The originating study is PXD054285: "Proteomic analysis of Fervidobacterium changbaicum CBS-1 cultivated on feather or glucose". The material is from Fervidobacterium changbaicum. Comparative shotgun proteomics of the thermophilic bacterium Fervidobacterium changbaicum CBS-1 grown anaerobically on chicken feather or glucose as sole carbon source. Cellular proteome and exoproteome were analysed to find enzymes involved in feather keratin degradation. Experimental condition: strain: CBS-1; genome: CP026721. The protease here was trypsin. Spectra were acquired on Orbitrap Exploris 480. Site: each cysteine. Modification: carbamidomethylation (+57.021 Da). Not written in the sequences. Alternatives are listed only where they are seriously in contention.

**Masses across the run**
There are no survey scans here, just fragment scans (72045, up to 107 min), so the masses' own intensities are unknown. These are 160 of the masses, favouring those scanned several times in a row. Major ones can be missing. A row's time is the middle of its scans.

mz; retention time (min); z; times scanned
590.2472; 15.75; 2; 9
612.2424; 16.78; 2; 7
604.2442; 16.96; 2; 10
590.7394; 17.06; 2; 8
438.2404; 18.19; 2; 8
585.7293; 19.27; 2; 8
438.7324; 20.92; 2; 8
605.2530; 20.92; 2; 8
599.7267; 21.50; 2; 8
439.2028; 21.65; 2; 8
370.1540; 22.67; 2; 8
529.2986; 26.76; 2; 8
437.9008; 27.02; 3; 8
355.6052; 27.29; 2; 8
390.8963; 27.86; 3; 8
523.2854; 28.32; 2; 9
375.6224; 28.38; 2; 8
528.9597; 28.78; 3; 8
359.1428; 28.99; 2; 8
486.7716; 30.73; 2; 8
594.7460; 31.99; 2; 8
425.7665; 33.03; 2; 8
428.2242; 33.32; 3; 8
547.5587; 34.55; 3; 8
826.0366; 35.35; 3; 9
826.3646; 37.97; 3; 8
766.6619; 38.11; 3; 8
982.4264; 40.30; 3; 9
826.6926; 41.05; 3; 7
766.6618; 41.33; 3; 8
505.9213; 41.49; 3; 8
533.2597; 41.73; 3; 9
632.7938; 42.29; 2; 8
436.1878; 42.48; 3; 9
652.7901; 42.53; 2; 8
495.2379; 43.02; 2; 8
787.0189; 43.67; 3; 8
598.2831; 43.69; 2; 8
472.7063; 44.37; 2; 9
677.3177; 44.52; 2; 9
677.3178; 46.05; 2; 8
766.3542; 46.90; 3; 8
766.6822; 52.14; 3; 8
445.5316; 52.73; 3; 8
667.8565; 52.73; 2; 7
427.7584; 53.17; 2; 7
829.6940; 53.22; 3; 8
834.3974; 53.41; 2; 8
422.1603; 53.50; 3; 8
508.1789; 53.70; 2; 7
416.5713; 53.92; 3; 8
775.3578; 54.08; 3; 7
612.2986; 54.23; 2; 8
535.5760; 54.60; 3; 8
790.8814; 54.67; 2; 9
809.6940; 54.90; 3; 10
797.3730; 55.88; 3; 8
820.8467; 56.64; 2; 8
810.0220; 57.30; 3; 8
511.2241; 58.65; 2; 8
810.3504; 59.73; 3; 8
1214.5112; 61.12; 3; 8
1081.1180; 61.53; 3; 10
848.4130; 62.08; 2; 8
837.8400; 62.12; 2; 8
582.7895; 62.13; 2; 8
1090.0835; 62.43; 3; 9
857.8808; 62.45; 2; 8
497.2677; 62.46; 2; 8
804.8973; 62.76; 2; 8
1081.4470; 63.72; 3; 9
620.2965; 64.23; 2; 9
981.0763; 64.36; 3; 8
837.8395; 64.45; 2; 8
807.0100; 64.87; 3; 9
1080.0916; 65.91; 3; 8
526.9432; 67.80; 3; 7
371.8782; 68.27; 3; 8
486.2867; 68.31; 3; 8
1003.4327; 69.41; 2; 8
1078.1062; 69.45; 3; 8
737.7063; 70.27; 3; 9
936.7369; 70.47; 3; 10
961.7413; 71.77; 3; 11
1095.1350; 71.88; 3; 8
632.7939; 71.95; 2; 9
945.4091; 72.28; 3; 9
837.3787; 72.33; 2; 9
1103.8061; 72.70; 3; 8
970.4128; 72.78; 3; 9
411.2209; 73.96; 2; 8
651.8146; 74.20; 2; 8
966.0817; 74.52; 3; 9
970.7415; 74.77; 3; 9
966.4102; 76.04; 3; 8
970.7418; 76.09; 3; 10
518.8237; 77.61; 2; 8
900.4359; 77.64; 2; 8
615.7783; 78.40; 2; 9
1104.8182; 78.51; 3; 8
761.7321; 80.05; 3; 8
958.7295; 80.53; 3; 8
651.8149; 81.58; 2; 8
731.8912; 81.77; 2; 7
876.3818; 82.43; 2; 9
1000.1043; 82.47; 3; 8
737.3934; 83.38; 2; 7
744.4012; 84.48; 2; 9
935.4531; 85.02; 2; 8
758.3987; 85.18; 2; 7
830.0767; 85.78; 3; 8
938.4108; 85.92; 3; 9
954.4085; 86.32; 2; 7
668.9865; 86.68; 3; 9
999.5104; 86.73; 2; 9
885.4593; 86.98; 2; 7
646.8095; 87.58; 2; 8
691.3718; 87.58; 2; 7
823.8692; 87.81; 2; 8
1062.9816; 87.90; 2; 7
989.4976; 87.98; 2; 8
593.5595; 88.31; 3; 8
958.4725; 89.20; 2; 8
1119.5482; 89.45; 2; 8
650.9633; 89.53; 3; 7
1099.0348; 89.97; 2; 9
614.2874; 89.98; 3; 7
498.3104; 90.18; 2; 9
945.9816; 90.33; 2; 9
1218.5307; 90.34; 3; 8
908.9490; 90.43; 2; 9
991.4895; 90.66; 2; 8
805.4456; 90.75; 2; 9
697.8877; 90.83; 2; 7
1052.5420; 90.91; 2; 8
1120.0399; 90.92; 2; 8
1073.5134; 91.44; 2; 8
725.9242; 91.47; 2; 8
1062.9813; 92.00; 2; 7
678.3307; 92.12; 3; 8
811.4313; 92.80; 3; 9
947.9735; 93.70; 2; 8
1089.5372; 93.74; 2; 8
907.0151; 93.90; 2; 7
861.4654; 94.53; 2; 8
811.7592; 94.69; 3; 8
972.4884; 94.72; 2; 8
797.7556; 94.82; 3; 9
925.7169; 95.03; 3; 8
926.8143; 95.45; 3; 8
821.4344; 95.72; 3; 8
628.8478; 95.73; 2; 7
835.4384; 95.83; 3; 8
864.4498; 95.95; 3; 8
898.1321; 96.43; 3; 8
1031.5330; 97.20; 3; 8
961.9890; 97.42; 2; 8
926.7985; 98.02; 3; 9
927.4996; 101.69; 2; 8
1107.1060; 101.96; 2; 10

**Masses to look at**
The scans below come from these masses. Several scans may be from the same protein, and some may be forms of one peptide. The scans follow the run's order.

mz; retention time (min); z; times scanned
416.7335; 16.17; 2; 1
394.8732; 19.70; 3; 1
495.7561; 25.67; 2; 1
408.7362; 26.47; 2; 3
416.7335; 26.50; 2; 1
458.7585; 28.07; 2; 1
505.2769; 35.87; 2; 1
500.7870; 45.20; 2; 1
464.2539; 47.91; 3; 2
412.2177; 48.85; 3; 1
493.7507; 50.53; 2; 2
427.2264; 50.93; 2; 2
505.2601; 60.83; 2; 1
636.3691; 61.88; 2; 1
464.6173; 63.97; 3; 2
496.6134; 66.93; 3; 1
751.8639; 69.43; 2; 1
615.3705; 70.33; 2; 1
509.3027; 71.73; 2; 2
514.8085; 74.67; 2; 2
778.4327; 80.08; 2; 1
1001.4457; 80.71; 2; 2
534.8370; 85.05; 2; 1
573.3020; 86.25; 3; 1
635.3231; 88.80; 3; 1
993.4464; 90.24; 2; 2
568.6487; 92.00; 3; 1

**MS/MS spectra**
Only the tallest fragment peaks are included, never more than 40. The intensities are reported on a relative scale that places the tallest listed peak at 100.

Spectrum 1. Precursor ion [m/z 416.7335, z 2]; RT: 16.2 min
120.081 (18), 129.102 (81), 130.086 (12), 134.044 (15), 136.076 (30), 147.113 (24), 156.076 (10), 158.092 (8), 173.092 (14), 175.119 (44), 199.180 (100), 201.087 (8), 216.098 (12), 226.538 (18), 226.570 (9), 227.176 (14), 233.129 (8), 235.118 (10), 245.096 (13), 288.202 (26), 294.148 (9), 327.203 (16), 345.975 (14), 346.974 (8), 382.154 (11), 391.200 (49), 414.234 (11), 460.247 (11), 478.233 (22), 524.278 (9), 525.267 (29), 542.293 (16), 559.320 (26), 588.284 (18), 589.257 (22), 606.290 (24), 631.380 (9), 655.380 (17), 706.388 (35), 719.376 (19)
Annotated peaks: [(147.113, "y1"), (294.148, "y2"), (391.200, "y3"), (478.233, "y4"), (606.290, "y5"), (719.376, "y6"), (227.176, "b2"), (129.102, "y1-H2O"), (130.086, "y1-NH3"), (327.203, "y3-CH4SO"), (414.234, "y4-CH4SO"), (542.293, "y5-CH4SO"), (588.284, "y5-H2O"), (655.380, "y6-CH4SO"), (199.180, "a2")]
Peptide: IIQSPM[+15.9949]K
Reliability: almost certain, 99%
Protein: Glycerol dehydrogenase (gldA, A0ABX5QSK1)

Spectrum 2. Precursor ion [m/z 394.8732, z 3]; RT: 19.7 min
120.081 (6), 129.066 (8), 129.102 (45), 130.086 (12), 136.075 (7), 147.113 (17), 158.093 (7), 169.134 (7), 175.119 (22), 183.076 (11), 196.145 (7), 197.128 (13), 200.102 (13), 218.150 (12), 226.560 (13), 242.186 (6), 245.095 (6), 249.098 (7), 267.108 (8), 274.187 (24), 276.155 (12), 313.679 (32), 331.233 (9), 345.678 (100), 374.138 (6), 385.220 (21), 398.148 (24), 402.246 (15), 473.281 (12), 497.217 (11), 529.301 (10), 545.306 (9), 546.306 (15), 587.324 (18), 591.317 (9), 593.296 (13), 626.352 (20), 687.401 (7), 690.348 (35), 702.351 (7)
Annotated peaks: [(175.119, "y1"), (274.187, "y2"), (402.246, "y3"), (473.281, "y4"), (587.324, "y5"), (398.148, "b3"), (497.217, "b4"), (158.093, "y1-NH3"), (385.220, "y3-NH3")]
Peptide: MEHVVNAQVR
Reliability: almost certain, 99%
Protein: Large ribosomal subunit protein bL25 (rplY, A0ABX5QQA7)

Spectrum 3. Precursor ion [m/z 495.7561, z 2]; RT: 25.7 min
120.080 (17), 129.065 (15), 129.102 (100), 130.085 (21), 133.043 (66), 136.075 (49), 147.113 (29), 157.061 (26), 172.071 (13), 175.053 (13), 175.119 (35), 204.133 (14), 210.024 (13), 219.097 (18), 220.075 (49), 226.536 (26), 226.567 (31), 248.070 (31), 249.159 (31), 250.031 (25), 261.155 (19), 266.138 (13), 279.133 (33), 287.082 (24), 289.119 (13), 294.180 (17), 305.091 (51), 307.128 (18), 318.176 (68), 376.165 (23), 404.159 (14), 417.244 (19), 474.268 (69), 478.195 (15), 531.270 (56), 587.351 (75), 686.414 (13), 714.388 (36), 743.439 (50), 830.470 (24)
Annotated peaks: [(147.113, "y1"), (204.133, "y2"), (261.155, "y3"), (318.176, "y4"), (417.244, "y5"), (474.268, "y6"), (587.351, "y7"), (294.180, "y7 2+"), (686.414, "y8"), (743.439, "y9"), (830.470, "y10"), (248.070, "b2"), (305.091, "b3"), (404.159, "b4"), (129.102, "y1-H2O"), (130.085, "y1-NH3"), (287.082, "b3-H2O"), (133.043, "a1"), (220.075, "a2"), (376.165, "a4"), (172.071, "int. GGG")]
Peptide: CSGVIGVGGGK
Reliability: almost certain, 99%
Protein: Glycerol dehydrogenase (gldA, A0ABX5QSK1)

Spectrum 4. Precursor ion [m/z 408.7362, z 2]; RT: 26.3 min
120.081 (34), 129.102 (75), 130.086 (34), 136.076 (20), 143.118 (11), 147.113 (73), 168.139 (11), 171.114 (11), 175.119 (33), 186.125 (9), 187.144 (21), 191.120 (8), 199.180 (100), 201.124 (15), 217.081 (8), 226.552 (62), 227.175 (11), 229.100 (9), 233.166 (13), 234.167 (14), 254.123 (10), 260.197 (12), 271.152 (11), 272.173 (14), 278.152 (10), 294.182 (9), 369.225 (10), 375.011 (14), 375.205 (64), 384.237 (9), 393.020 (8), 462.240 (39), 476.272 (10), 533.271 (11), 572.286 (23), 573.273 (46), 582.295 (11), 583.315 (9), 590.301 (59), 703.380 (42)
Against scan 1, this peptide measures about 15.99 Da lighter. Shared peaks include that scan's b2 and y1. Moved by the same mass: that scan's y2 to 278.152, y3 to 375.205, y4 to 462.240, y5 to 590.301, y6 to 703.380.
Annotated peaks: [(147.113, "y1"), (278.152, "y2"), (375.205, "y3"), (462.240, "y4"), (590.301, "y5"), (703.380, "y6"), (227.175, "b2"), (129.102, "y1-H2O"), (130.086, "y1-NH3"), (572.286, "y5-H2O"), (573.273, "y5-NH3"), (199.180, "a2"), (229.100, "int. PM")]
Peptide: IIQSPMK
Reliability: almost certain, 99%
Protein: Glycerol dehydrogenase (gldA, A0ABX5QSK1)

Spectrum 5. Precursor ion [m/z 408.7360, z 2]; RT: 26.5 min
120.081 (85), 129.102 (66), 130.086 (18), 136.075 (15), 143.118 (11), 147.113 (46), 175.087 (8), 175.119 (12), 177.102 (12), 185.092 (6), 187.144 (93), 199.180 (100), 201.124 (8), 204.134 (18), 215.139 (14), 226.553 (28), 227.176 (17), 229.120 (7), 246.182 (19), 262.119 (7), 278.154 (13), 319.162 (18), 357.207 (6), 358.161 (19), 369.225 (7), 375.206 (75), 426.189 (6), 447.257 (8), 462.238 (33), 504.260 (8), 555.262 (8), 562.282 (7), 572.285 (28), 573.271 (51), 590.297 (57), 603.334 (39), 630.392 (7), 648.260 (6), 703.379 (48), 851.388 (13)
Same precursor as scan 4 and at about the same time. Recurring here: scan 4's b2, y1, y2, y3, y4, y5 and y6.
Annotated peaks: [(147.113, "y1"), (278.154, "y2"), (375.206, "y3"), (462.238, "y4"), (590.297, "y5"), (703.379, "y6"), (227.176, "b2"), (129.102, "y1-H2O"), (130.086, "y1-NH3"), (572.285, "y5-H2O"), (573.271, "y5-NH3"), (199.180, "a2"), (185.092, "int. SP")]
Peptide: IIQSPMK
Reliability: almost certain, 99%
Protein: Glycerol dehydrogenase (gldA, A0ABX5QSK1)

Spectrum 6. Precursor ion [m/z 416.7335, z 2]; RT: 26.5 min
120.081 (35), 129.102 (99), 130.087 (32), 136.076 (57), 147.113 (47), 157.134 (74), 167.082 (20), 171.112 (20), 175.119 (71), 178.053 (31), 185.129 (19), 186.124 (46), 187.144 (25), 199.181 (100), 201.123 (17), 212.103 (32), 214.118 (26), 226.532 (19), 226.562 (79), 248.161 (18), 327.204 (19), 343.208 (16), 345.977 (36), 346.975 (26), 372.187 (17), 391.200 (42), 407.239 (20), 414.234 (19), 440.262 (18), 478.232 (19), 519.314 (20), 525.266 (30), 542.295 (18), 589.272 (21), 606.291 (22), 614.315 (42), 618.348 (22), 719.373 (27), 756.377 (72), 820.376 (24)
Same precursor as scan 1, but 10 min later. Shared peaks include that scan's y1, y3, y4, y5 and y6.
Annotated peaks: [(147.113, "y1"), (391.200, "y3"), (478.232, "y4"), (606.291, "y5"), (719.373, "y6"), (129.102, "y1-H2O"), (130.087, "y1-NH3"), (327.204, "y3-CH4SO"), (414.234, "y4-CH4SO"), (542.295, "y5-CH4SO"), (199.181, "a2")]
Peptide: IIQSPM[+15.9949]K
Reliability: almost certain, 99%
Protein: Glycerol dehydrogenase (gldA, A0ABX5QSK1)

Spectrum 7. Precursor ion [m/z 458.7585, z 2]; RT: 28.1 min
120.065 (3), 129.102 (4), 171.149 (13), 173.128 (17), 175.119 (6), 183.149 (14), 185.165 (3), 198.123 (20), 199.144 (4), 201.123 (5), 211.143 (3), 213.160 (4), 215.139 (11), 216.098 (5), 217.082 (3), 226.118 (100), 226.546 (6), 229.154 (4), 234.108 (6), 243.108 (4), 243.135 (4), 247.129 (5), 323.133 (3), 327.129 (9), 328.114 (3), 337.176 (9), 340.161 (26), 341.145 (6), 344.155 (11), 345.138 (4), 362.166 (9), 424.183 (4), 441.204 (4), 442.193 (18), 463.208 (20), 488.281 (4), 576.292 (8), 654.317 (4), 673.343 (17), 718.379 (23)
Annotated peaks: [(175.119, "y1"), (488.281, "y4"), (718.379, "y6"), (199.144, "b2"), (171.149, "a2")]
Peptide: VVTEALER
Reliability: highly likely, 90%
Protein: Glycerol dehydrogenase (gldA, A0ABX5QSK1)

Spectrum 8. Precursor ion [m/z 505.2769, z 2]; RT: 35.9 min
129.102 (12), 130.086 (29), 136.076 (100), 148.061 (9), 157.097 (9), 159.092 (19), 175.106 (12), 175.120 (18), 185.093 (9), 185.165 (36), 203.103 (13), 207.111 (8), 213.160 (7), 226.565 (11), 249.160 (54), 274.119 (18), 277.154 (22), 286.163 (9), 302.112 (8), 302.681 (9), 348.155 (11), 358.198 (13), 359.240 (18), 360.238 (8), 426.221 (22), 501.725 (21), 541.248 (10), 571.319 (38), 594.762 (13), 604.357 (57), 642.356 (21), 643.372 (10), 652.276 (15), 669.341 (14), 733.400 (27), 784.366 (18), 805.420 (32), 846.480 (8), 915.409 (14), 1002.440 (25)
Annotated peaks: [(175.120, "y1"), (360.238, "y3"), (604.357, "y5"), (302.681, "y5 2+"), (733.400, "y6"), (846.480, "y7"), (277.154, "b2"), (358.198, "y6-H2O 2+"), (249.160, "a2"), (136.076, "imm Y")]
Peptide: YLEPFGKR
Reliability: almost certain, 99%
Protein: Glycerol dehydrogenase (gldA, A0ABX5QSK1)
Another precursor seems to contribute: VLDWSMDKDHNR (3+, m/z 505.91): b2 213.160, y3 426.221, y4 541.248, y5 669.341, y6 784.366, y7 915.409, y8 1002.440

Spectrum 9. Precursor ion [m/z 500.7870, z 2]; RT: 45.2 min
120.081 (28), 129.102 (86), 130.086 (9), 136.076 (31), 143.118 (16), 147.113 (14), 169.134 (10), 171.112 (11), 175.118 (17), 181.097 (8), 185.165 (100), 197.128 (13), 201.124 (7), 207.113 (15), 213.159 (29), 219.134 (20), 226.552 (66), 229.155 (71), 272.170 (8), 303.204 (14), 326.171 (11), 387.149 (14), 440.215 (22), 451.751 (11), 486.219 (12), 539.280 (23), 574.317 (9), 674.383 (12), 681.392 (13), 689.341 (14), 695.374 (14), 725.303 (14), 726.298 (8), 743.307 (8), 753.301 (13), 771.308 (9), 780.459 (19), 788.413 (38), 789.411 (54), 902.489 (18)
Annotated peaks: [(147.113, "y1"), (303.204, "y3"), (574.317, "y6"), (689.341, "y7"), (788.413, "y8"), (213.159, "b2"), (129.102, "y1-H2O"), (130.086, "y1-NH3"), (185.165, "a2"), (387.149, "int. VDGD")]
Peptide: LVVDGDVVGK
Reliability: almost certain, 99%
Protein: NAD kinase (nadK, A0ABX5QPM9)

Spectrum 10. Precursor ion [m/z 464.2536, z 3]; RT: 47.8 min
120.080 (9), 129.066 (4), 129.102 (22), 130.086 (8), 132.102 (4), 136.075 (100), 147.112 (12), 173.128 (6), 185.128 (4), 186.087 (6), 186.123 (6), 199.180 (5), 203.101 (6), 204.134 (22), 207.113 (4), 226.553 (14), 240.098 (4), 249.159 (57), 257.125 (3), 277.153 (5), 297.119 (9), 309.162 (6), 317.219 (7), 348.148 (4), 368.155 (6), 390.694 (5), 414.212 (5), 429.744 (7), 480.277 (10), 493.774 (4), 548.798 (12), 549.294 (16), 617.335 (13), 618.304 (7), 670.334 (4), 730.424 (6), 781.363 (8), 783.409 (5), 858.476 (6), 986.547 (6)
Annotated peaks: [(147.112, "y1"), (204.134, "y2"), (317.219, "y3"), (480.277, "y4"), (617.335, "y5"), (730.424, "y6"), (858.476, "y8"), (429.744, "y8 2+"), (986.547, "y10"), (493.774, "y10 2+"), (277.153, "b2"), (129.102, "y1-H2O"), (130.086, "y1-NH3"), (186.123, "y2-H2O"), (549.294, "y11-NH3 2+"), (249.159, "a2"), (129.066, "int. GA"), (185.128, "int. AL"), (186.087, "int. QG"), (257.125, "int. QGA"), (414.212, "int. LHY"), (136.075, "imm Y")]
Peptide: YIQGAGALHYIGK
Reliability: almost certain, 99%
Protein: Glycerol dehydrogenase (gldA, A0ABX5QSK1)

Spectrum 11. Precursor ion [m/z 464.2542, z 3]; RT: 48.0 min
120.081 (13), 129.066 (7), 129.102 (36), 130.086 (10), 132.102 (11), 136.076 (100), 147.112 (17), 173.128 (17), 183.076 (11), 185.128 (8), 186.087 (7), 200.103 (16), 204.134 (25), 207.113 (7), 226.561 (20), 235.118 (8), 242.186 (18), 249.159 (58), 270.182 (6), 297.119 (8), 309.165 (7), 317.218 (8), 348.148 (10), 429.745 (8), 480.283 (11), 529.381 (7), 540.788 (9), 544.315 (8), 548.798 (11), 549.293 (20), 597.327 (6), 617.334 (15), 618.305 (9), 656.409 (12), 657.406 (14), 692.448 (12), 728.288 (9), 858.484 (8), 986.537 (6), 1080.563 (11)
The same precursor as scan 10 and at about the same time. The peaks in common include that scan's y1, y2, y3, y4, y5, y8, y8 2+ and y10.
Annotated peaks: [(147.112, "y1"), (204.134, "y2"), (317.218, "y3"), (480.283, "y4"), (617.334, "y5"), (858.484, "y8"), (429.745, "y8 2+"), (986.537, "y10"), (129.102, "y1-H2O"), (130.086, "y1-NH3"), (549.293, "y11-NH3 2+"), (249.159, "a2"), (129.066, "int. GA"), (185.128, "int. AL"), (186.087, "int. QG"), (200.103, "int. AGA"), (136.076, "imm Y")]
Peptide: YIQGAGALHYIGK
Reliability: almost certain, 99%
Protein: Glycerol dehydrogenase (gldA, A0ABX5QSK1)

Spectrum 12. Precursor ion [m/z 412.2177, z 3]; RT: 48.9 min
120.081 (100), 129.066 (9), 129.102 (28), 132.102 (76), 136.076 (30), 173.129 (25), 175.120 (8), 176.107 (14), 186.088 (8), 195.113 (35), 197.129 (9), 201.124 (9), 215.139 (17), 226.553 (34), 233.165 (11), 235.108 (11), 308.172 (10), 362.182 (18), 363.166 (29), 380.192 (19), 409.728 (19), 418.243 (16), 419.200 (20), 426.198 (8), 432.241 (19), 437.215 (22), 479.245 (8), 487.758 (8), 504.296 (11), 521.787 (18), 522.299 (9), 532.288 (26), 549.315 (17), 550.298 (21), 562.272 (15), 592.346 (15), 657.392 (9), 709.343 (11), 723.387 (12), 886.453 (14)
Annotated peaks: none made
Peptide: no reliable match

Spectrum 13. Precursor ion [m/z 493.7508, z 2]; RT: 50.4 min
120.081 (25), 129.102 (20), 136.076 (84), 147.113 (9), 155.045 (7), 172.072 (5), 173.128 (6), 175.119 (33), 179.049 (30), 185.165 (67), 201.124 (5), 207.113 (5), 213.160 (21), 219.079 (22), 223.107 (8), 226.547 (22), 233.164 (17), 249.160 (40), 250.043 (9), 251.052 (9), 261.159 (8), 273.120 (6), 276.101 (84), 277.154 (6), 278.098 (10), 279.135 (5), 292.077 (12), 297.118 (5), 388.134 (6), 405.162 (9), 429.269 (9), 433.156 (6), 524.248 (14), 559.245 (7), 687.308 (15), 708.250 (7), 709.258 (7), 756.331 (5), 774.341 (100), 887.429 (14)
Annotated peaks: [(175.119, "y1"), (524.248, "y4"), (687.308, "y5"), (774.341, "y6"), (887.429, "y7"), (213.160, "b2"), (273.120, "y2-NH3"), (756.331, "y6-H2O"), (185.165, "a2"), (173.128, "int. LS-CO"), (201.124, "int. LS"), (120.081, "imm F"), (136.076, "imm Y")]
Peptide: VLSYSFDR
Reliability: almost certain, 99%
Protein: Fido domain-containing protein (CBS1_08675, A0ABX5QUG0)

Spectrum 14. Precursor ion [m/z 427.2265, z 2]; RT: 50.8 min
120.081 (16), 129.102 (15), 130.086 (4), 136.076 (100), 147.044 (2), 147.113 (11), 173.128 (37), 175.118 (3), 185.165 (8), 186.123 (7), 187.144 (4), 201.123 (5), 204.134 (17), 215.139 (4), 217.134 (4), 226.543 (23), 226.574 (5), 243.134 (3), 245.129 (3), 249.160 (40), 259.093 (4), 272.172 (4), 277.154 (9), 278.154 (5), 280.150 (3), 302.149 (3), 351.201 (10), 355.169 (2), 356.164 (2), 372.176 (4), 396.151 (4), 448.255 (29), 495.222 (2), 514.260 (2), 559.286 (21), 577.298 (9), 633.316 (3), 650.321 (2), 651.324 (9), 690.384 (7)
Relative to scan 8, this peptide measures about 156.10 Da lighter. Recurring here: scan 8's b2. Shifted by that mass: scan 8's y3 to 204.134 (y2 here), y5 to 448.255 (y4 here), y6 to 577.298 (y5 here), y7 to 690.384 (y6 here).
Annotated peaks: [(147.113, "y1"), (204.134, "y2"), (351.201, "y3"), (448.255, "y4"), (577.298, "y5"), (690.384, "y6"), (277.154, "b2"), (650.321, "b5"), (129.102, "y1-H2O"), (130.086, "y1-NH3"), (186.123, "y2-H2O"), (559.286, "y5-H2O"), (280.150, "y5-H2O 2+"), (249.160, "a2"), (215.139, "int. LE-CO"), (217.134, "int. PF-CO"), (243.134, "int. LE"), (245.129, "int. PF"), (302.149, "int. PFG"), (120.081, "imm F"), (136.076, "imm Y")]
Peptide: YLEPFGK
Reliability: almost certain, 99%
Protein: Glycerol dehydrogenase (gldA, A0ABX5QSK1)

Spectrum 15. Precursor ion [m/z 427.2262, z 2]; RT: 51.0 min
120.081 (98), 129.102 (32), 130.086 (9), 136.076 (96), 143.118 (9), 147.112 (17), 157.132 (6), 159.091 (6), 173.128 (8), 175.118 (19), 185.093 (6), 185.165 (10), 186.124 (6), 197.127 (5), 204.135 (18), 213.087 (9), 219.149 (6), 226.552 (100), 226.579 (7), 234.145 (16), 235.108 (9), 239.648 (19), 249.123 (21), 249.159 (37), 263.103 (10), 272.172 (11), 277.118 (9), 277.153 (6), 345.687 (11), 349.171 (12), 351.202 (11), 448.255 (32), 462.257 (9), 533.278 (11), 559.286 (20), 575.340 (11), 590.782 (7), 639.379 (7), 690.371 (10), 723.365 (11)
The same precursor as scan 14 and at about the same time. Recurring here: scan 14's b2, y1, y2, y3 and y4.
Annotated peaks: [(147.112, "y1"), (204.135, "y2"), (351.202, "y3"), (448.255, "y4"), (277.153, "b2"), (129.102, "y1-H2O"), (130.086, "y1-NH3"), (186.124, "y2-H2O"), (559.286, "y5-H2O"), (249.159, "a2"), (120.081, "imm F"), (136.076, "imm Y")]
Peptide: YLEPFGK
Reliability: almost certain, 99%
Protein: Glycerol dehydrogenase (gldA, A0ABX5QSK1)

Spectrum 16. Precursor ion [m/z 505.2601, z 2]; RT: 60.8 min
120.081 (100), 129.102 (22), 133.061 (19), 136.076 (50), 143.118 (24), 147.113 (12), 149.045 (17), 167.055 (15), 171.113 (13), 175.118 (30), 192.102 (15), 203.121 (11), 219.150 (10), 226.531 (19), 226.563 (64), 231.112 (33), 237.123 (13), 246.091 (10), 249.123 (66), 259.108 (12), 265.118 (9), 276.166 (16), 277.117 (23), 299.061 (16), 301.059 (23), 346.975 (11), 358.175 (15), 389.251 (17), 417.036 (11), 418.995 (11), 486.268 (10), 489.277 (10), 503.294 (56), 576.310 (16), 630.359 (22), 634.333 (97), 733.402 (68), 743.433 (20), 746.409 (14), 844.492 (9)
Annotated peaks: [(175.118, "y1"), (276.166, "y2"), (389.251, "y3"), (503.294, "y4"), (634.333, "y5"), (733.402, "y6"), (277.117, "b2"), (486.268, "y4-NH3"), (259.108, "b2-H2O"), (358.175, "b3-H2O"), (249.123, "a2"), (246.091, "int. MN"), (120.081, "imm F")]
Peptide: EFVMNLTR
Reliability: almost certain, 99%
Protein: Glycerol dehydrogenase (gldA, A0ABX5QSK1)

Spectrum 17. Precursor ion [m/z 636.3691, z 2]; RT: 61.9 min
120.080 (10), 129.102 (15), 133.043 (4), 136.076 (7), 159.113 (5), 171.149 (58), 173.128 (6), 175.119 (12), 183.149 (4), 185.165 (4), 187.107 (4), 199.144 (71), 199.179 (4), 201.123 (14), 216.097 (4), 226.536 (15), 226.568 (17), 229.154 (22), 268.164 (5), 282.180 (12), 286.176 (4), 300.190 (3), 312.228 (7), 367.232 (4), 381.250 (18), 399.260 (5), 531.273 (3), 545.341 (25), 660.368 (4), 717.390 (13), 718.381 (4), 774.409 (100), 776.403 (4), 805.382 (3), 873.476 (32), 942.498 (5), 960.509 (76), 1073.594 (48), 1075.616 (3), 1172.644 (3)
Annotated peaks: [(175.119, "y1"), (545.341, "y5"), (660.368, "y6"), (717.390, "y7"), (774.409, "y8"), (873.476, "y9"), (960.509, "y10"), (1073.594, "y11"), (199.144, "b2"), (312.228, "b3"), (399.260, "b4"), (942.498, "y10-H2O"), (381.250, "b4-H2O"), (171.149, "a2"), (159.113, "int. SV-CO"), (173.128, "int. IS-CO"), (187.107, "int. SV"), (201.123, "int. IS"), (282.180, "int. VIS-H2O"), (300.190, "int. VIS")]
Peptide: VVISVGGDGTVLR
Reliability: about even, 50%
Also possible: VVLSVGGDGTVLR (about even, 50%)
These differ only by I and L, which have the same mass.
Protein: NAD kinase (nadK, A0ABX5QPM9)

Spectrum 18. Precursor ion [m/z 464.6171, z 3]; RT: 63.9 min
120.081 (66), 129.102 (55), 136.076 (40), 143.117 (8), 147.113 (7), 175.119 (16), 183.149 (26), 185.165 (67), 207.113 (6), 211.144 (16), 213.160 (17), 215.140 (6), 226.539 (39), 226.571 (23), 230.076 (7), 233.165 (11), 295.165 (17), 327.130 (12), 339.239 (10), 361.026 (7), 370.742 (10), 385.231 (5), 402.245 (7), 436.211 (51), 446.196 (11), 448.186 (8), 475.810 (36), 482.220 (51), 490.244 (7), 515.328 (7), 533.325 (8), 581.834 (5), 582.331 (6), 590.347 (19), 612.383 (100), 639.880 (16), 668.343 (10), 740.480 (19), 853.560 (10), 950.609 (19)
Annotated peaks: [(175.119, "y1"), (402.245, "y3"), (515.328, "y4"), (612.383, "y5"), (740.480, "y6"), (370.742, "y6 2+"), (853.560, "y7"), (950.609, "y8"), (475.810, "y8 2+"), (533.325, "y9 2+"), (590.347, "y10 2+"), (639.880, "y11 2+"), (213.160, "b2"), (581.834, "y10-NH3 2+"), (185.165, "a2"), (183.149, "int. PL-CO"), (211.144, "int. PL"), (230.076, "int. ND"), (327.130, "int. NDP"), (339.239, "int. PLK"), (582.331, "y10-NH3 2+ isotope")]
Peptide: LVNDPLKPLLNR
Reliability: almost certain, 99%
Protein: Peptidoglycan glycosyltransferase (CBS1_04680, A0ABX5QUU7)

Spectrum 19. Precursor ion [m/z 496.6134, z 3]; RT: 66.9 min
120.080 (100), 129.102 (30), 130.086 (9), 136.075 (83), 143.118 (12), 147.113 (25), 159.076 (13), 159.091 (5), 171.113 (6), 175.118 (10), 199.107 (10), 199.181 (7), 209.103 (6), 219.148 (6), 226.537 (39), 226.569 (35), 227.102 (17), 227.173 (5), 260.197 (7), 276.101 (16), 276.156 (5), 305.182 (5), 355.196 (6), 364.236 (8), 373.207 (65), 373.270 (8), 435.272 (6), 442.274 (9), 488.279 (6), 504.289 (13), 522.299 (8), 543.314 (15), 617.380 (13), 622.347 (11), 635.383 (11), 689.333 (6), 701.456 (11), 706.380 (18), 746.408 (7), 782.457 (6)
Annotated peaks: [(147.113, "y1"), (276.156, "y2"), (373.207, "y3"), (543.314, "y5"), (706.380, "y6"), (227.173, "b2"), (364.236, "b3"), (435.272, "b4"), (522.299, "b5"), (635.383, "b6"), (782.457, "b7"), (129.102, "y1-H2O"), (130.086, "y1-NH3"), (355.196, "y3-H2O"), (504.289, "b5-H2O"), (617.380, "b6-H2O"), (199.181, "a2"), (143.118, "int. GI-CO"), (159.076, "int. AS"), (171.113, "int. GI"), (199.107, "int. PE-CO"), (209.103, "int. HA"), (227.102, "int. PE"), (120.080, "imm F"), (136.075, "imm Y")]
Peptide: IIHASLFYGIPEK
Reliability: almost certain, 99%
Protein: Fido domain-containing protein (CBS1_08675, A0ABX5QUG0)

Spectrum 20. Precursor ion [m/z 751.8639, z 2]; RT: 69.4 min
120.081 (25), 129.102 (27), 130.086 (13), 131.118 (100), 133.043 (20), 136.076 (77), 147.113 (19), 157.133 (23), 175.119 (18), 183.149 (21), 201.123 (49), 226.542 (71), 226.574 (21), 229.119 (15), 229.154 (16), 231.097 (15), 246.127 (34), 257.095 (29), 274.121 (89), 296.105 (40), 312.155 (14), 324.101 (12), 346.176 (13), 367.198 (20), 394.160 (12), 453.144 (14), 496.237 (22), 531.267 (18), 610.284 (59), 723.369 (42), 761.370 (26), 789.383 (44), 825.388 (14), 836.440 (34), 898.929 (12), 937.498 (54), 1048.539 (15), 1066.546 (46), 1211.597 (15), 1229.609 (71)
Annotated peaks: [(147.113, "y1"), (367.198, "y3"), (496.237, "y4"), (610.284, "y5"), (723.369, "y6"), (836.440, "y7"), (937.498, "y8"), (1066.546, "y9"), (1229.609, "y10"), (274.121, "b2"), (129.102, "y1-H2O"), (130.086, "y1-NH3"), (1048.539, "y9-H2O"), (1211.597, "y10-H2O"), (246.127, "a2"), (231.097, "int. ET"), (296.105, "int. CY-CO"), (324.101, "int. CY"), (394.160, "int. YET"), (453.144, "int. CYE"), (133.043, "imm C(cam)"), (136.076, "imm Y")]
Peptide: LCYETLINEGYK
Reliability: almost certain, 99%
Protein: Glycerol dehydrogenase (gldA, A0ABX5QSK1)

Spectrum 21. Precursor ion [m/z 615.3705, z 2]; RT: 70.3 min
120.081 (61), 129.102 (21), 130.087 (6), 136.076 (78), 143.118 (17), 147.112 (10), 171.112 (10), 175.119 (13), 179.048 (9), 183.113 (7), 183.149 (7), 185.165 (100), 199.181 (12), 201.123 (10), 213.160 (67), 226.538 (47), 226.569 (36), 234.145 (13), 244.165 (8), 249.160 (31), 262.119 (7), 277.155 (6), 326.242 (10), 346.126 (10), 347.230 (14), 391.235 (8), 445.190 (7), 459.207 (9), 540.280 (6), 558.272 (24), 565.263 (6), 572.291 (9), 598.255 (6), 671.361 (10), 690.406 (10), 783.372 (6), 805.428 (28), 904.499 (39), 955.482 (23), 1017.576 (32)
Annotated peaks: [(147.112, "y1"), (234.145, "y2"), (347.230, "y3"), (690.406, "y6"), (805.428, "y7"), (904.499, "y8"), (1017.576, "y9"), (213.160, "b2"), (326.242, "b3"), (129.102, "y1-H2O"), (130.087, "y1-NH3"), (185.165, "a2"), (346.126, "int. DTE"), (445.190, "int. VDTE"), (459.207, "int. DTEI")]
Peptide: IVIVDTEIISK
Reliability: almost certain, 99%
Protein: Glycerol dehydrogenase (gldA, A0ABX5QSK1)

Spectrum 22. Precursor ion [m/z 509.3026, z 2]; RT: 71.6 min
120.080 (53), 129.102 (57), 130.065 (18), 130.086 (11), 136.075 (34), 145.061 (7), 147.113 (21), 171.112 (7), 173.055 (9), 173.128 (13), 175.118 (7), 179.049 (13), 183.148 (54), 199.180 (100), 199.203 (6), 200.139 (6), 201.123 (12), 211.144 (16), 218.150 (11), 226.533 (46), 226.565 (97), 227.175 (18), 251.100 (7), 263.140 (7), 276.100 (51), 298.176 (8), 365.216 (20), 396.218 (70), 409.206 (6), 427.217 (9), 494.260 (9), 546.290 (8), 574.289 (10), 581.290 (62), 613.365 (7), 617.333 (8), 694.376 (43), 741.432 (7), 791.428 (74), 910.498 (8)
Annotated peaks: [(147.113, "y1"), (218.150, "y2"), (365.216, "y3"), (494.260, "y4"), (581.290, "y5"), (694.376, "y6"), (791.428, "y7"), (396.218, "y7 2+"), (227.175, "b2"), (129.102, "y1-H2O"), (130.086, "y1-NH3"), (200.139, "y2-H2O"), (201.123, "y2-NH3"), (199.180, "a2"), (183.148, "int. IP-CO"), (211.144, "int. IP"), (298.176, "int. PLS"), (427.217, "int. PLSE"), (574.289, "int. PLSEF"), (120.080, "imm F")]
Peptide: LIPLSEFAK
Reliability: almost certain, 99%
Protein: Fido domain-containing protein (CBS1_08675, A0ABX5QUG0)

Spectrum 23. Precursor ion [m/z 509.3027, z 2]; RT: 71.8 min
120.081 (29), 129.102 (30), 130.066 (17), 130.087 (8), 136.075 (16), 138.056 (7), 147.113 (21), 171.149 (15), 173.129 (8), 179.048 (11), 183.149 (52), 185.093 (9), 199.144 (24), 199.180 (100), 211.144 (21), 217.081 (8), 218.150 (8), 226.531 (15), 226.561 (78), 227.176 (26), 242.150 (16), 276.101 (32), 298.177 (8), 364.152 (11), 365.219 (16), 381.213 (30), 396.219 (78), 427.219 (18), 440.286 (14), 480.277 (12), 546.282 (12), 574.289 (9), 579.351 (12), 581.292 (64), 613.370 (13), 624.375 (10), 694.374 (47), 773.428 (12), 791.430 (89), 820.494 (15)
Same precursor as scan 22 and at about the same time. Recurring here: scan 22's b2, y1, y2, y3, y5, y6, y7 and y7 2+.
Annotated peaks: [(147.113, "y1"), (218.150, "y2"), (365.219, "y3"), (581.292, "y5"), (694.374, "y6"), (791.430, "y7"), (396.219, "y7 2+"), (227.176, "b2"), (129.102, "y1-H2O"), (130.087, "y1-NH3"), (199.180, "a2"), (183.149, "int. IP-CO"), (211.144, "int. IP"), (217.081, "int. SE"), (298.177, "int. PLS"), (364.152, "int. SEF"), (427.219, "int. PLSE"), (574.289, "int. PLSEF"), (120.081, "imm F")]
Peptide: LIPLSEFAK
Reliability: almost certain, 99%
Protein: Fido domain-containing protein (CBS1_08675, A0ABX5QUG0)

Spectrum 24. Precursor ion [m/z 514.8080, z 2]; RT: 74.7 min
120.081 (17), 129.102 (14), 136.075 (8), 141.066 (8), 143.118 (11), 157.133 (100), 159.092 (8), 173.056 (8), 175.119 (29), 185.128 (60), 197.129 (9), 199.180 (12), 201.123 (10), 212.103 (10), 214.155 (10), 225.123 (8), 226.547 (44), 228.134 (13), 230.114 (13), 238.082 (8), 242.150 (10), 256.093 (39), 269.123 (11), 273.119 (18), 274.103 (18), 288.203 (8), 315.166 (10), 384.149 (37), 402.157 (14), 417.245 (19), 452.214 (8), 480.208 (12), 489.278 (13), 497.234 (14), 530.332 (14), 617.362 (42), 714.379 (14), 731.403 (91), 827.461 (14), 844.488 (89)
Annotated peaks: [(175.119, "y1"), (417.245, "y3"), (530.332, "y4"), (617.362, "y5"), (731.403, "y6"), (844.488, "y7"), (185.128, "b2"), (714.379, "y6-NH3"), (827.461, "y7-NH3"), (157.133, "a2"), (201.123, "int. SL"), (228.134, "int. LN"), (315.166, "int. LNS")]
Peptide: ALLNSLLER
Reliability: almost certain, 98%
Protein: Peptidoglycan glycosyltransferase (CBS1_04680, A0ABX5QUU7)

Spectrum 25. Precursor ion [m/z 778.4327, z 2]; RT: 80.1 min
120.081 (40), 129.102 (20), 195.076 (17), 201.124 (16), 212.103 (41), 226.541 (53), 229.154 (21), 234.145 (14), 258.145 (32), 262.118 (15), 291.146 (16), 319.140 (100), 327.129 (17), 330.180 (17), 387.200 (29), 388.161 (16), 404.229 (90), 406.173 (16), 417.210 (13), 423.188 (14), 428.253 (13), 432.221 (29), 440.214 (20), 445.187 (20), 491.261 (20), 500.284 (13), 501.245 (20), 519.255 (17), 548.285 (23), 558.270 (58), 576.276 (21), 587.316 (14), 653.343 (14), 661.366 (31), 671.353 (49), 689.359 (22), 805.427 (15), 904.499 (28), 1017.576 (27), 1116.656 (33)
Compared with scan 21, the neutral mass is about 326.12 Da heavier. Shared peaks include that scan's y2, y7, y8 and y9.
Annotated peaks: [(234.145, "y2"), (805.427, "y7"), (904.499, "y8"), (1017.576, "y9"), (1116.656, "y10"), (212.103, "b2"), (327.129, "b3"), (440.214, "b4"), (129.102, "y1-H2O"), (500.284, "y9-H2O 2+"), (195.076, "b2-NH3"), (423.188, "b4-NH3")]
Peptide: NPDIVIVDTEIISK
Reliability: almost certain, 99%
Protein: Glycerol dehydrogenase (gldA, A0ABX5QSK1)

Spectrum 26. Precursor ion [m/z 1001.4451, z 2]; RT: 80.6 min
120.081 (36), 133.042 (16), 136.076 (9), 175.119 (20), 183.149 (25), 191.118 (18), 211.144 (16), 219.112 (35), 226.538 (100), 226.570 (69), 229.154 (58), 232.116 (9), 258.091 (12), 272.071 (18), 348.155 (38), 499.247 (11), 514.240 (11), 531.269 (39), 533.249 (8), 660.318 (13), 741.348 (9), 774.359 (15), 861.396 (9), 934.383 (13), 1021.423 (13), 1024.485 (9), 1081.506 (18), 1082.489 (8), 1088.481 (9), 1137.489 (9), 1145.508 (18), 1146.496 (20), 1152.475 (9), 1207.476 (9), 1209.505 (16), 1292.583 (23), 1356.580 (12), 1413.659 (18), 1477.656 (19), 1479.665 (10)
Annotated peaks: [(175.119, "y1"), (861.396, "y7"), (1152.475, "y10"), (1209.505, "y11"), (1356.580, "y12"), (219.112, "b2"), (348.155, "b3"), (1088.481, "y10-CH4SO"), (1145.508, "y11-CH4SO"), (1292.583, "y12-CH4SO"), (1477.656, "y15-CH4SO"), (191.118, "a2"), (120.081, "imm F"), (136.076, "imm Y")]
Peptide: FAELGGAFGSGM[+15.9949]AYTM[+15.9949]FGR
Reliability: highly likely, 90%
Protein: Protein-export membrane protein SecG (secG, A0AAE5XCF5)

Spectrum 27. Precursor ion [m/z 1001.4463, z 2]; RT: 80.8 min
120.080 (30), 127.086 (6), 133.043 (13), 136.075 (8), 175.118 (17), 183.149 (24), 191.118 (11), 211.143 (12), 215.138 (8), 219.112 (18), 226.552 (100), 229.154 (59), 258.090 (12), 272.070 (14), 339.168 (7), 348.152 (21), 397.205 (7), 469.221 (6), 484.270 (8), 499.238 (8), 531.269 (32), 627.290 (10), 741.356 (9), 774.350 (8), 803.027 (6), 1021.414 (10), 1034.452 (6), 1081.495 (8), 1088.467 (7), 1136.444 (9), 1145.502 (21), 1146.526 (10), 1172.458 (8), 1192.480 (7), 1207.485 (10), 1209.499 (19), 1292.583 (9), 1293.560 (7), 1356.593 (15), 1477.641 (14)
Same precursor as scan 26 and at about the same time. Recurring here: scan 26's b2, b3, y1 and y11.
Annotated peaks: [(175.118, "y1"), (627.290, "y5"), (1209.499, "y11"), (219.112, "b2"), (348.152, "b3"), (1145.502, "y11-CH4SO"), (1192.480, "y11-NH3"), (1477.641, "y15-CH4SO"), (191.118, "a2"), (120.080, "imm F"), (136.075, "imm Y")]
Peptide: FAELGGAFGSGM[+15.9949]AYTM[+15.9949]FGR
Reliability: highly likely, 90%
Protein: Protein-export membrane protein SecG (secG, A0AAE5XCF5)

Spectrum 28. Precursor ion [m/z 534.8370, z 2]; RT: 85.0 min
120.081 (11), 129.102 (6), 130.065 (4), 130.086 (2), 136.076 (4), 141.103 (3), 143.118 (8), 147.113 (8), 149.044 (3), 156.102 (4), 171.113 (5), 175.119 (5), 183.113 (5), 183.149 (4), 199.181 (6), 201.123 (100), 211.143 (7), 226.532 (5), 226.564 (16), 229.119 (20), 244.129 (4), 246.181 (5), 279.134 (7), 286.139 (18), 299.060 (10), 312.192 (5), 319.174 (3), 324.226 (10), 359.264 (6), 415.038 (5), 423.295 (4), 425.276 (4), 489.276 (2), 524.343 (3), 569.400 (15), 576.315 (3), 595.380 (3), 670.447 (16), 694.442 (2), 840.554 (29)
Annotated peaks: [(147.113, "y1"), (246.181, "y2"), (359.264, "y3"), (569.400, "y5"), (670.447, "y6"), (840.554, "y8"), (229.119, "b2"), (286.139, "b3"), (129.102, "y1-H2O"), (130.086, "y1-NH3"), (201.123, "a2"), (143.118, "int. LG-CO"), (171.113, "int. LG"), (183.149, "int. PL-CO"), (211.143, "int. PL"), (312.192, "int. ITP"), (324.226, "int. PLL"), (423.295, "int. PLLV"), (425.276, "int. ITPL")]
Peptide: DLGITPLLVK
Reliability: almost certain, 99%
Protein: Fido domain-containing protein (CBS1_08675, A0ABX5QUG0)

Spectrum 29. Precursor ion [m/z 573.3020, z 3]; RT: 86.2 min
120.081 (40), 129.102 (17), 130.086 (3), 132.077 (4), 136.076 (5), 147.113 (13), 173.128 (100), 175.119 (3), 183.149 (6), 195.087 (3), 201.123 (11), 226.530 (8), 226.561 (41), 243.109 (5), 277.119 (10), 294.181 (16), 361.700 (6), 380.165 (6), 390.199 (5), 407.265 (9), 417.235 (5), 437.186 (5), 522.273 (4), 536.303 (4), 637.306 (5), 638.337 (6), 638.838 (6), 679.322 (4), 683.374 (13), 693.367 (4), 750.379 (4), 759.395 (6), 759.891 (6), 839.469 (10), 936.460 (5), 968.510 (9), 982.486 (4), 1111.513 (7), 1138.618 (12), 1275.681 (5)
Annotated peaks: [(147.113, "y1"), (294.181, "y2"), (407.265, "y3"), (536.303, "y4"), (683.374, "y5"), (839.469, "y7"), (968.510, "y8"), (1138.618, "y10"), (1275.681, "y11"), (638.337, "y11 2+"), (759.395, "y13 2+"), (201.123, "b2"), (637.306, "b6"), (750.379, "b7"), (936.460, "b9"), (129.102, "y1-H2O"), (130.086, "y1-NH3"), (693.367, "y12-H2O 2+"), (173.128, "a2"), (195.087, "int. HG"), (243.109, "int. NQ"), (277.119, "int. FE"), (380.165, "int. NQH"), (390.199, "int. FEI"), (437.186, "int. NQHG"), (120.081, "imm F"), (638.838, "y11 2+ isotope"), (759.891, "y13 2+ isotope")]
Peptide: SLNQHGIEGVFEIFK
Reliability: almost certain, 99%
Protein: Glycerol dehydrogenase (gldA, A0ABX5QSK1)

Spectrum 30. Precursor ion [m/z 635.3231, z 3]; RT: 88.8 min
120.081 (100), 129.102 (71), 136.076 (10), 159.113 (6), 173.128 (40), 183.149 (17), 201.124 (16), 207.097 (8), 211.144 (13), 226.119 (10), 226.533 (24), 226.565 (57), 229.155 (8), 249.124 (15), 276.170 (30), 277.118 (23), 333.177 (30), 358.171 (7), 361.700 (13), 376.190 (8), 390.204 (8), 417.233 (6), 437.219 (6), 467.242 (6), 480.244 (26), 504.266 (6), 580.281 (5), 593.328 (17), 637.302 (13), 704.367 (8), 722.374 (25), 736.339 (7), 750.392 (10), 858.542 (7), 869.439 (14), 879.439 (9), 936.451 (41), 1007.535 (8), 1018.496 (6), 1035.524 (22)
Compared with scan 29, this peptide measures about 186.06 Da heavier. Recurring here: scan 29's b2, b6, b7 and b9. Shifted by that mass: that scan's y1 to 333.177 (y3 here), y2 to 480.244 (y4 here), y3 to 593.328 (y5 here), y4 to 722.374 (y6 here), y5 to 869.439 (y7 here).
Annotated peaks: [(333.177, "y3"), (480.244, "y4"), (593.328, "y5"), (722.374, "y6"), (869.439, "y7"), (201.124, "b2"), (580.281, "b5"), (637.302, "b6"), (750.392, "b7"), (879.439, "b8"), (936.451, "b9"), (1035.524, "b10"), (704.367, "y6-H2O"), (1007.535, "y9-H2O"), (504.266, "y9-H2O 2+"), (1018.496, "b10-NH3"), (173.128, "a2"), (249.124, "int. FE-CO"), (276.170, "int. FK"), (277.118, "int. FE"), (390.204, "int. FEI"), (120.081, "imm F")]
Peptide: SLNQHGIEGVFEIFKGE
Reliability: almost certain, 99%
Protein: Glycerol dehydrogenase (gldA, A0ABX5QSK1)

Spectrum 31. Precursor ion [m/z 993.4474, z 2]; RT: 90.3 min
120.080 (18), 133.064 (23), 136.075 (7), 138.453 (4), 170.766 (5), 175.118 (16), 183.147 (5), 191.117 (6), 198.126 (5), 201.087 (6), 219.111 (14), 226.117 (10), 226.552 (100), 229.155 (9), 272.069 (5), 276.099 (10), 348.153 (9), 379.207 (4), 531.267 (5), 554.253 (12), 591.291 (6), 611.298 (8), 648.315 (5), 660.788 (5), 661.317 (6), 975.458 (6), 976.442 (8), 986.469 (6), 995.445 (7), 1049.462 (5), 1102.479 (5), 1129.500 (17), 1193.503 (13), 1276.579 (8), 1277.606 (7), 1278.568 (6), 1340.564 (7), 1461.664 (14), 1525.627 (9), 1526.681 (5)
Relative to scan 26, this peptide measures about 16.00 Da lighter. Shared peaks include scan 26's b2, b3 and y1. Shifted by that mass: scan 26's y11 to 1193.503, y12 to 1340.564.
Annotated peaks: [(175.118, "y1"), (379.207, "y3"), (611.298, "y5"), (1049.462, "y9"), (1193.503, "y11"), (1340.564, "y12"), (1525.627, "y15"), (219.111, "b2"), (348.153, "b3"), (1129.500, "y11-CH4SO"), (976.442, "b11-H2O"), (191.117, "a2"), (276.099, "int. GM[+15.9949]A"), (120.080, "imm F"), (136.075, "imm Y")]
Peptide: FAELGGAFGSGM[+15.9949]AYTMFGR
Reliability: highly likely, 90%
Also possible: FAELGGAFGSGMAYTM[+15.9949]FGR (less likely, 10%)
The site of the modification is ambiguous.
Protein: Protein-export membrane protein SecG (secG, A0AAE5XCF5)

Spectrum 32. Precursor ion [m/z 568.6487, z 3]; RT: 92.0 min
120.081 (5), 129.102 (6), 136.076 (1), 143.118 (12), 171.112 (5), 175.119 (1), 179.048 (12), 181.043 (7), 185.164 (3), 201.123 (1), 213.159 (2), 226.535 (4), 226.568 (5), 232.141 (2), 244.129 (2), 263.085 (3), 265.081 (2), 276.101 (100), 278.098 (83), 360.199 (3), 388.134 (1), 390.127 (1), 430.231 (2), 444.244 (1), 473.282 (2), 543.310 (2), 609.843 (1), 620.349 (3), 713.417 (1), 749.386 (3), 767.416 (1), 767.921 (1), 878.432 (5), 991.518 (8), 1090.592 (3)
Annotated peaks: [(175.119, "y1"), (232.141, "y2"), (360.199, "y3"), (473.282, "y4"), (620.349, "y5"), (749.386, "y6"), (878.432, "y7"), (991.518, "y8"), (1090.592, "y9"), (609.843, "y10 2+"), (767.416, "y13 2+"), (171.112, "b2"), (713.417, "b7"), (143.118, "a2"), (120.081, "imm F"), (767.921, "y13 2+ isotope")]
Peptide: AVLSDKVIEEFLQGR
Reliability: almost certain, 99%
Protein: Fido domain-containing protein (CBS1_08675, A0ABX5QUG0)

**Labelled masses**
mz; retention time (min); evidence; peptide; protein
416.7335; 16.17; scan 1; IIQSPM[+15.9949]K; gldA
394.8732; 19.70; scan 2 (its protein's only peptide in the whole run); MEHVVNAQVR; rplY (rests on one peptide)
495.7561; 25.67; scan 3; CSGVIGVGGGK; gldA
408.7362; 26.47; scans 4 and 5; IIQSPMK; gldA
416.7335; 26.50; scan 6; IIQSPM[+15.9949]K; gldA
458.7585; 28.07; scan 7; VVTEALER; gldA
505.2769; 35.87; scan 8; YLEPFGKR; gldA
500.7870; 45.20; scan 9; LVVDGDVVGK; nadK
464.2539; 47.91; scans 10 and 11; YIQGAGALHYIGK; gldA
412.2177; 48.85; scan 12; unknown; -
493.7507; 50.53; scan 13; VLSYSFDR; Fido domain-containing protein (A0ABX5QUG0)
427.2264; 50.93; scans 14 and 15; YLEPFGK; gldA
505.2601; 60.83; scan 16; EFVMNLTR; gldA
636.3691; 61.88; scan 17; VVISVGGDGTVLR (I or L uncertain); nadK
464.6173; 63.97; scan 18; LVNDPLKPLLNR; Peptidoglycan glycosyltransferase (A0ABX5QUU7)
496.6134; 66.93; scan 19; IIHASLFYGIPEK; Fido domain-containing protein (A0ABX5QUG0)
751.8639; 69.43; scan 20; LCYETLINEGYK; gldA
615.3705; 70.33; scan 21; IVIVDTEIISK; gldA
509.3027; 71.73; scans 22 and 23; LIPLSEFAK; Fido domain-containing protein (A0ABX5QUG0)
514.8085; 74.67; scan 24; ALLNSLLER; Peptidoglycan glycosyltransferase (A0ABX5QUU7)
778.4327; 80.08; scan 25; NPDIVIVDTEIISK; gldA
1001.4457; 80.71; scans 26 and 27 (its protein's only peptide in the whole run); FAELGGAFGSGM[+15.9949]AYTM[+15.9949]FGR; secG (rests on one peptide)
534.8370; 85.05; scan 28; DLGITPLLVK; Fido domain-containing protein (A0ABX5QUG0)
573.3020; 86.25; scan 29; SLNQHGIEGVFEIFK; gldA
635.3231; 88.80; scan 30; SLNQHGIEGVFEIFKGE; gldA
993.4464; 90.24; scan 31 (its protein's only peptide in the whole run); FAELGGAFGSGM[+15.9949]AYTMFGR (site uncertain); secG (rests on one peptide)
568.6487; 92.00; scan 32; AVLSDKVIEEFLQGR; Fido domain-containing protein (A0ABX5QUG0)

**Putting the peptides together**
- Scans 1, 3, 4, 5, 6, 7, 8, 10, 11, 14, 15, 16, 20, 21, 25, 29 and 30: 12 peptides of Glycerol dehydrogenase (gldA, A0ABX5QSK1). These scans cover residues 4-31, 38-45, 51-67, 85-95, 146-159, 205-216 and 225-232 of its 373 residues.
- Scans 9 and 17: 2 peptides of NAD kinase (nadK, A0ABX5QPM9). These scans cover residues 51-63 and 215-224 of its 267 residues.
- Scans 13, 19, 22, 23, 28 and 32: 5 peptides of Fido domain-containing protein (CBS1_08675, A0ABX5QUG0). These scans cover residues 67-81, 90-97, 136-148, 166-175 and 321-329 of its 365 residues.
- Scans 18 and 24: 2 peptides of Peptidoglycan glycosyltransferase (CBS1_04680, A0ABX5QUU7). These scans cover residues 26-34 and 238-249 of its 529 residues.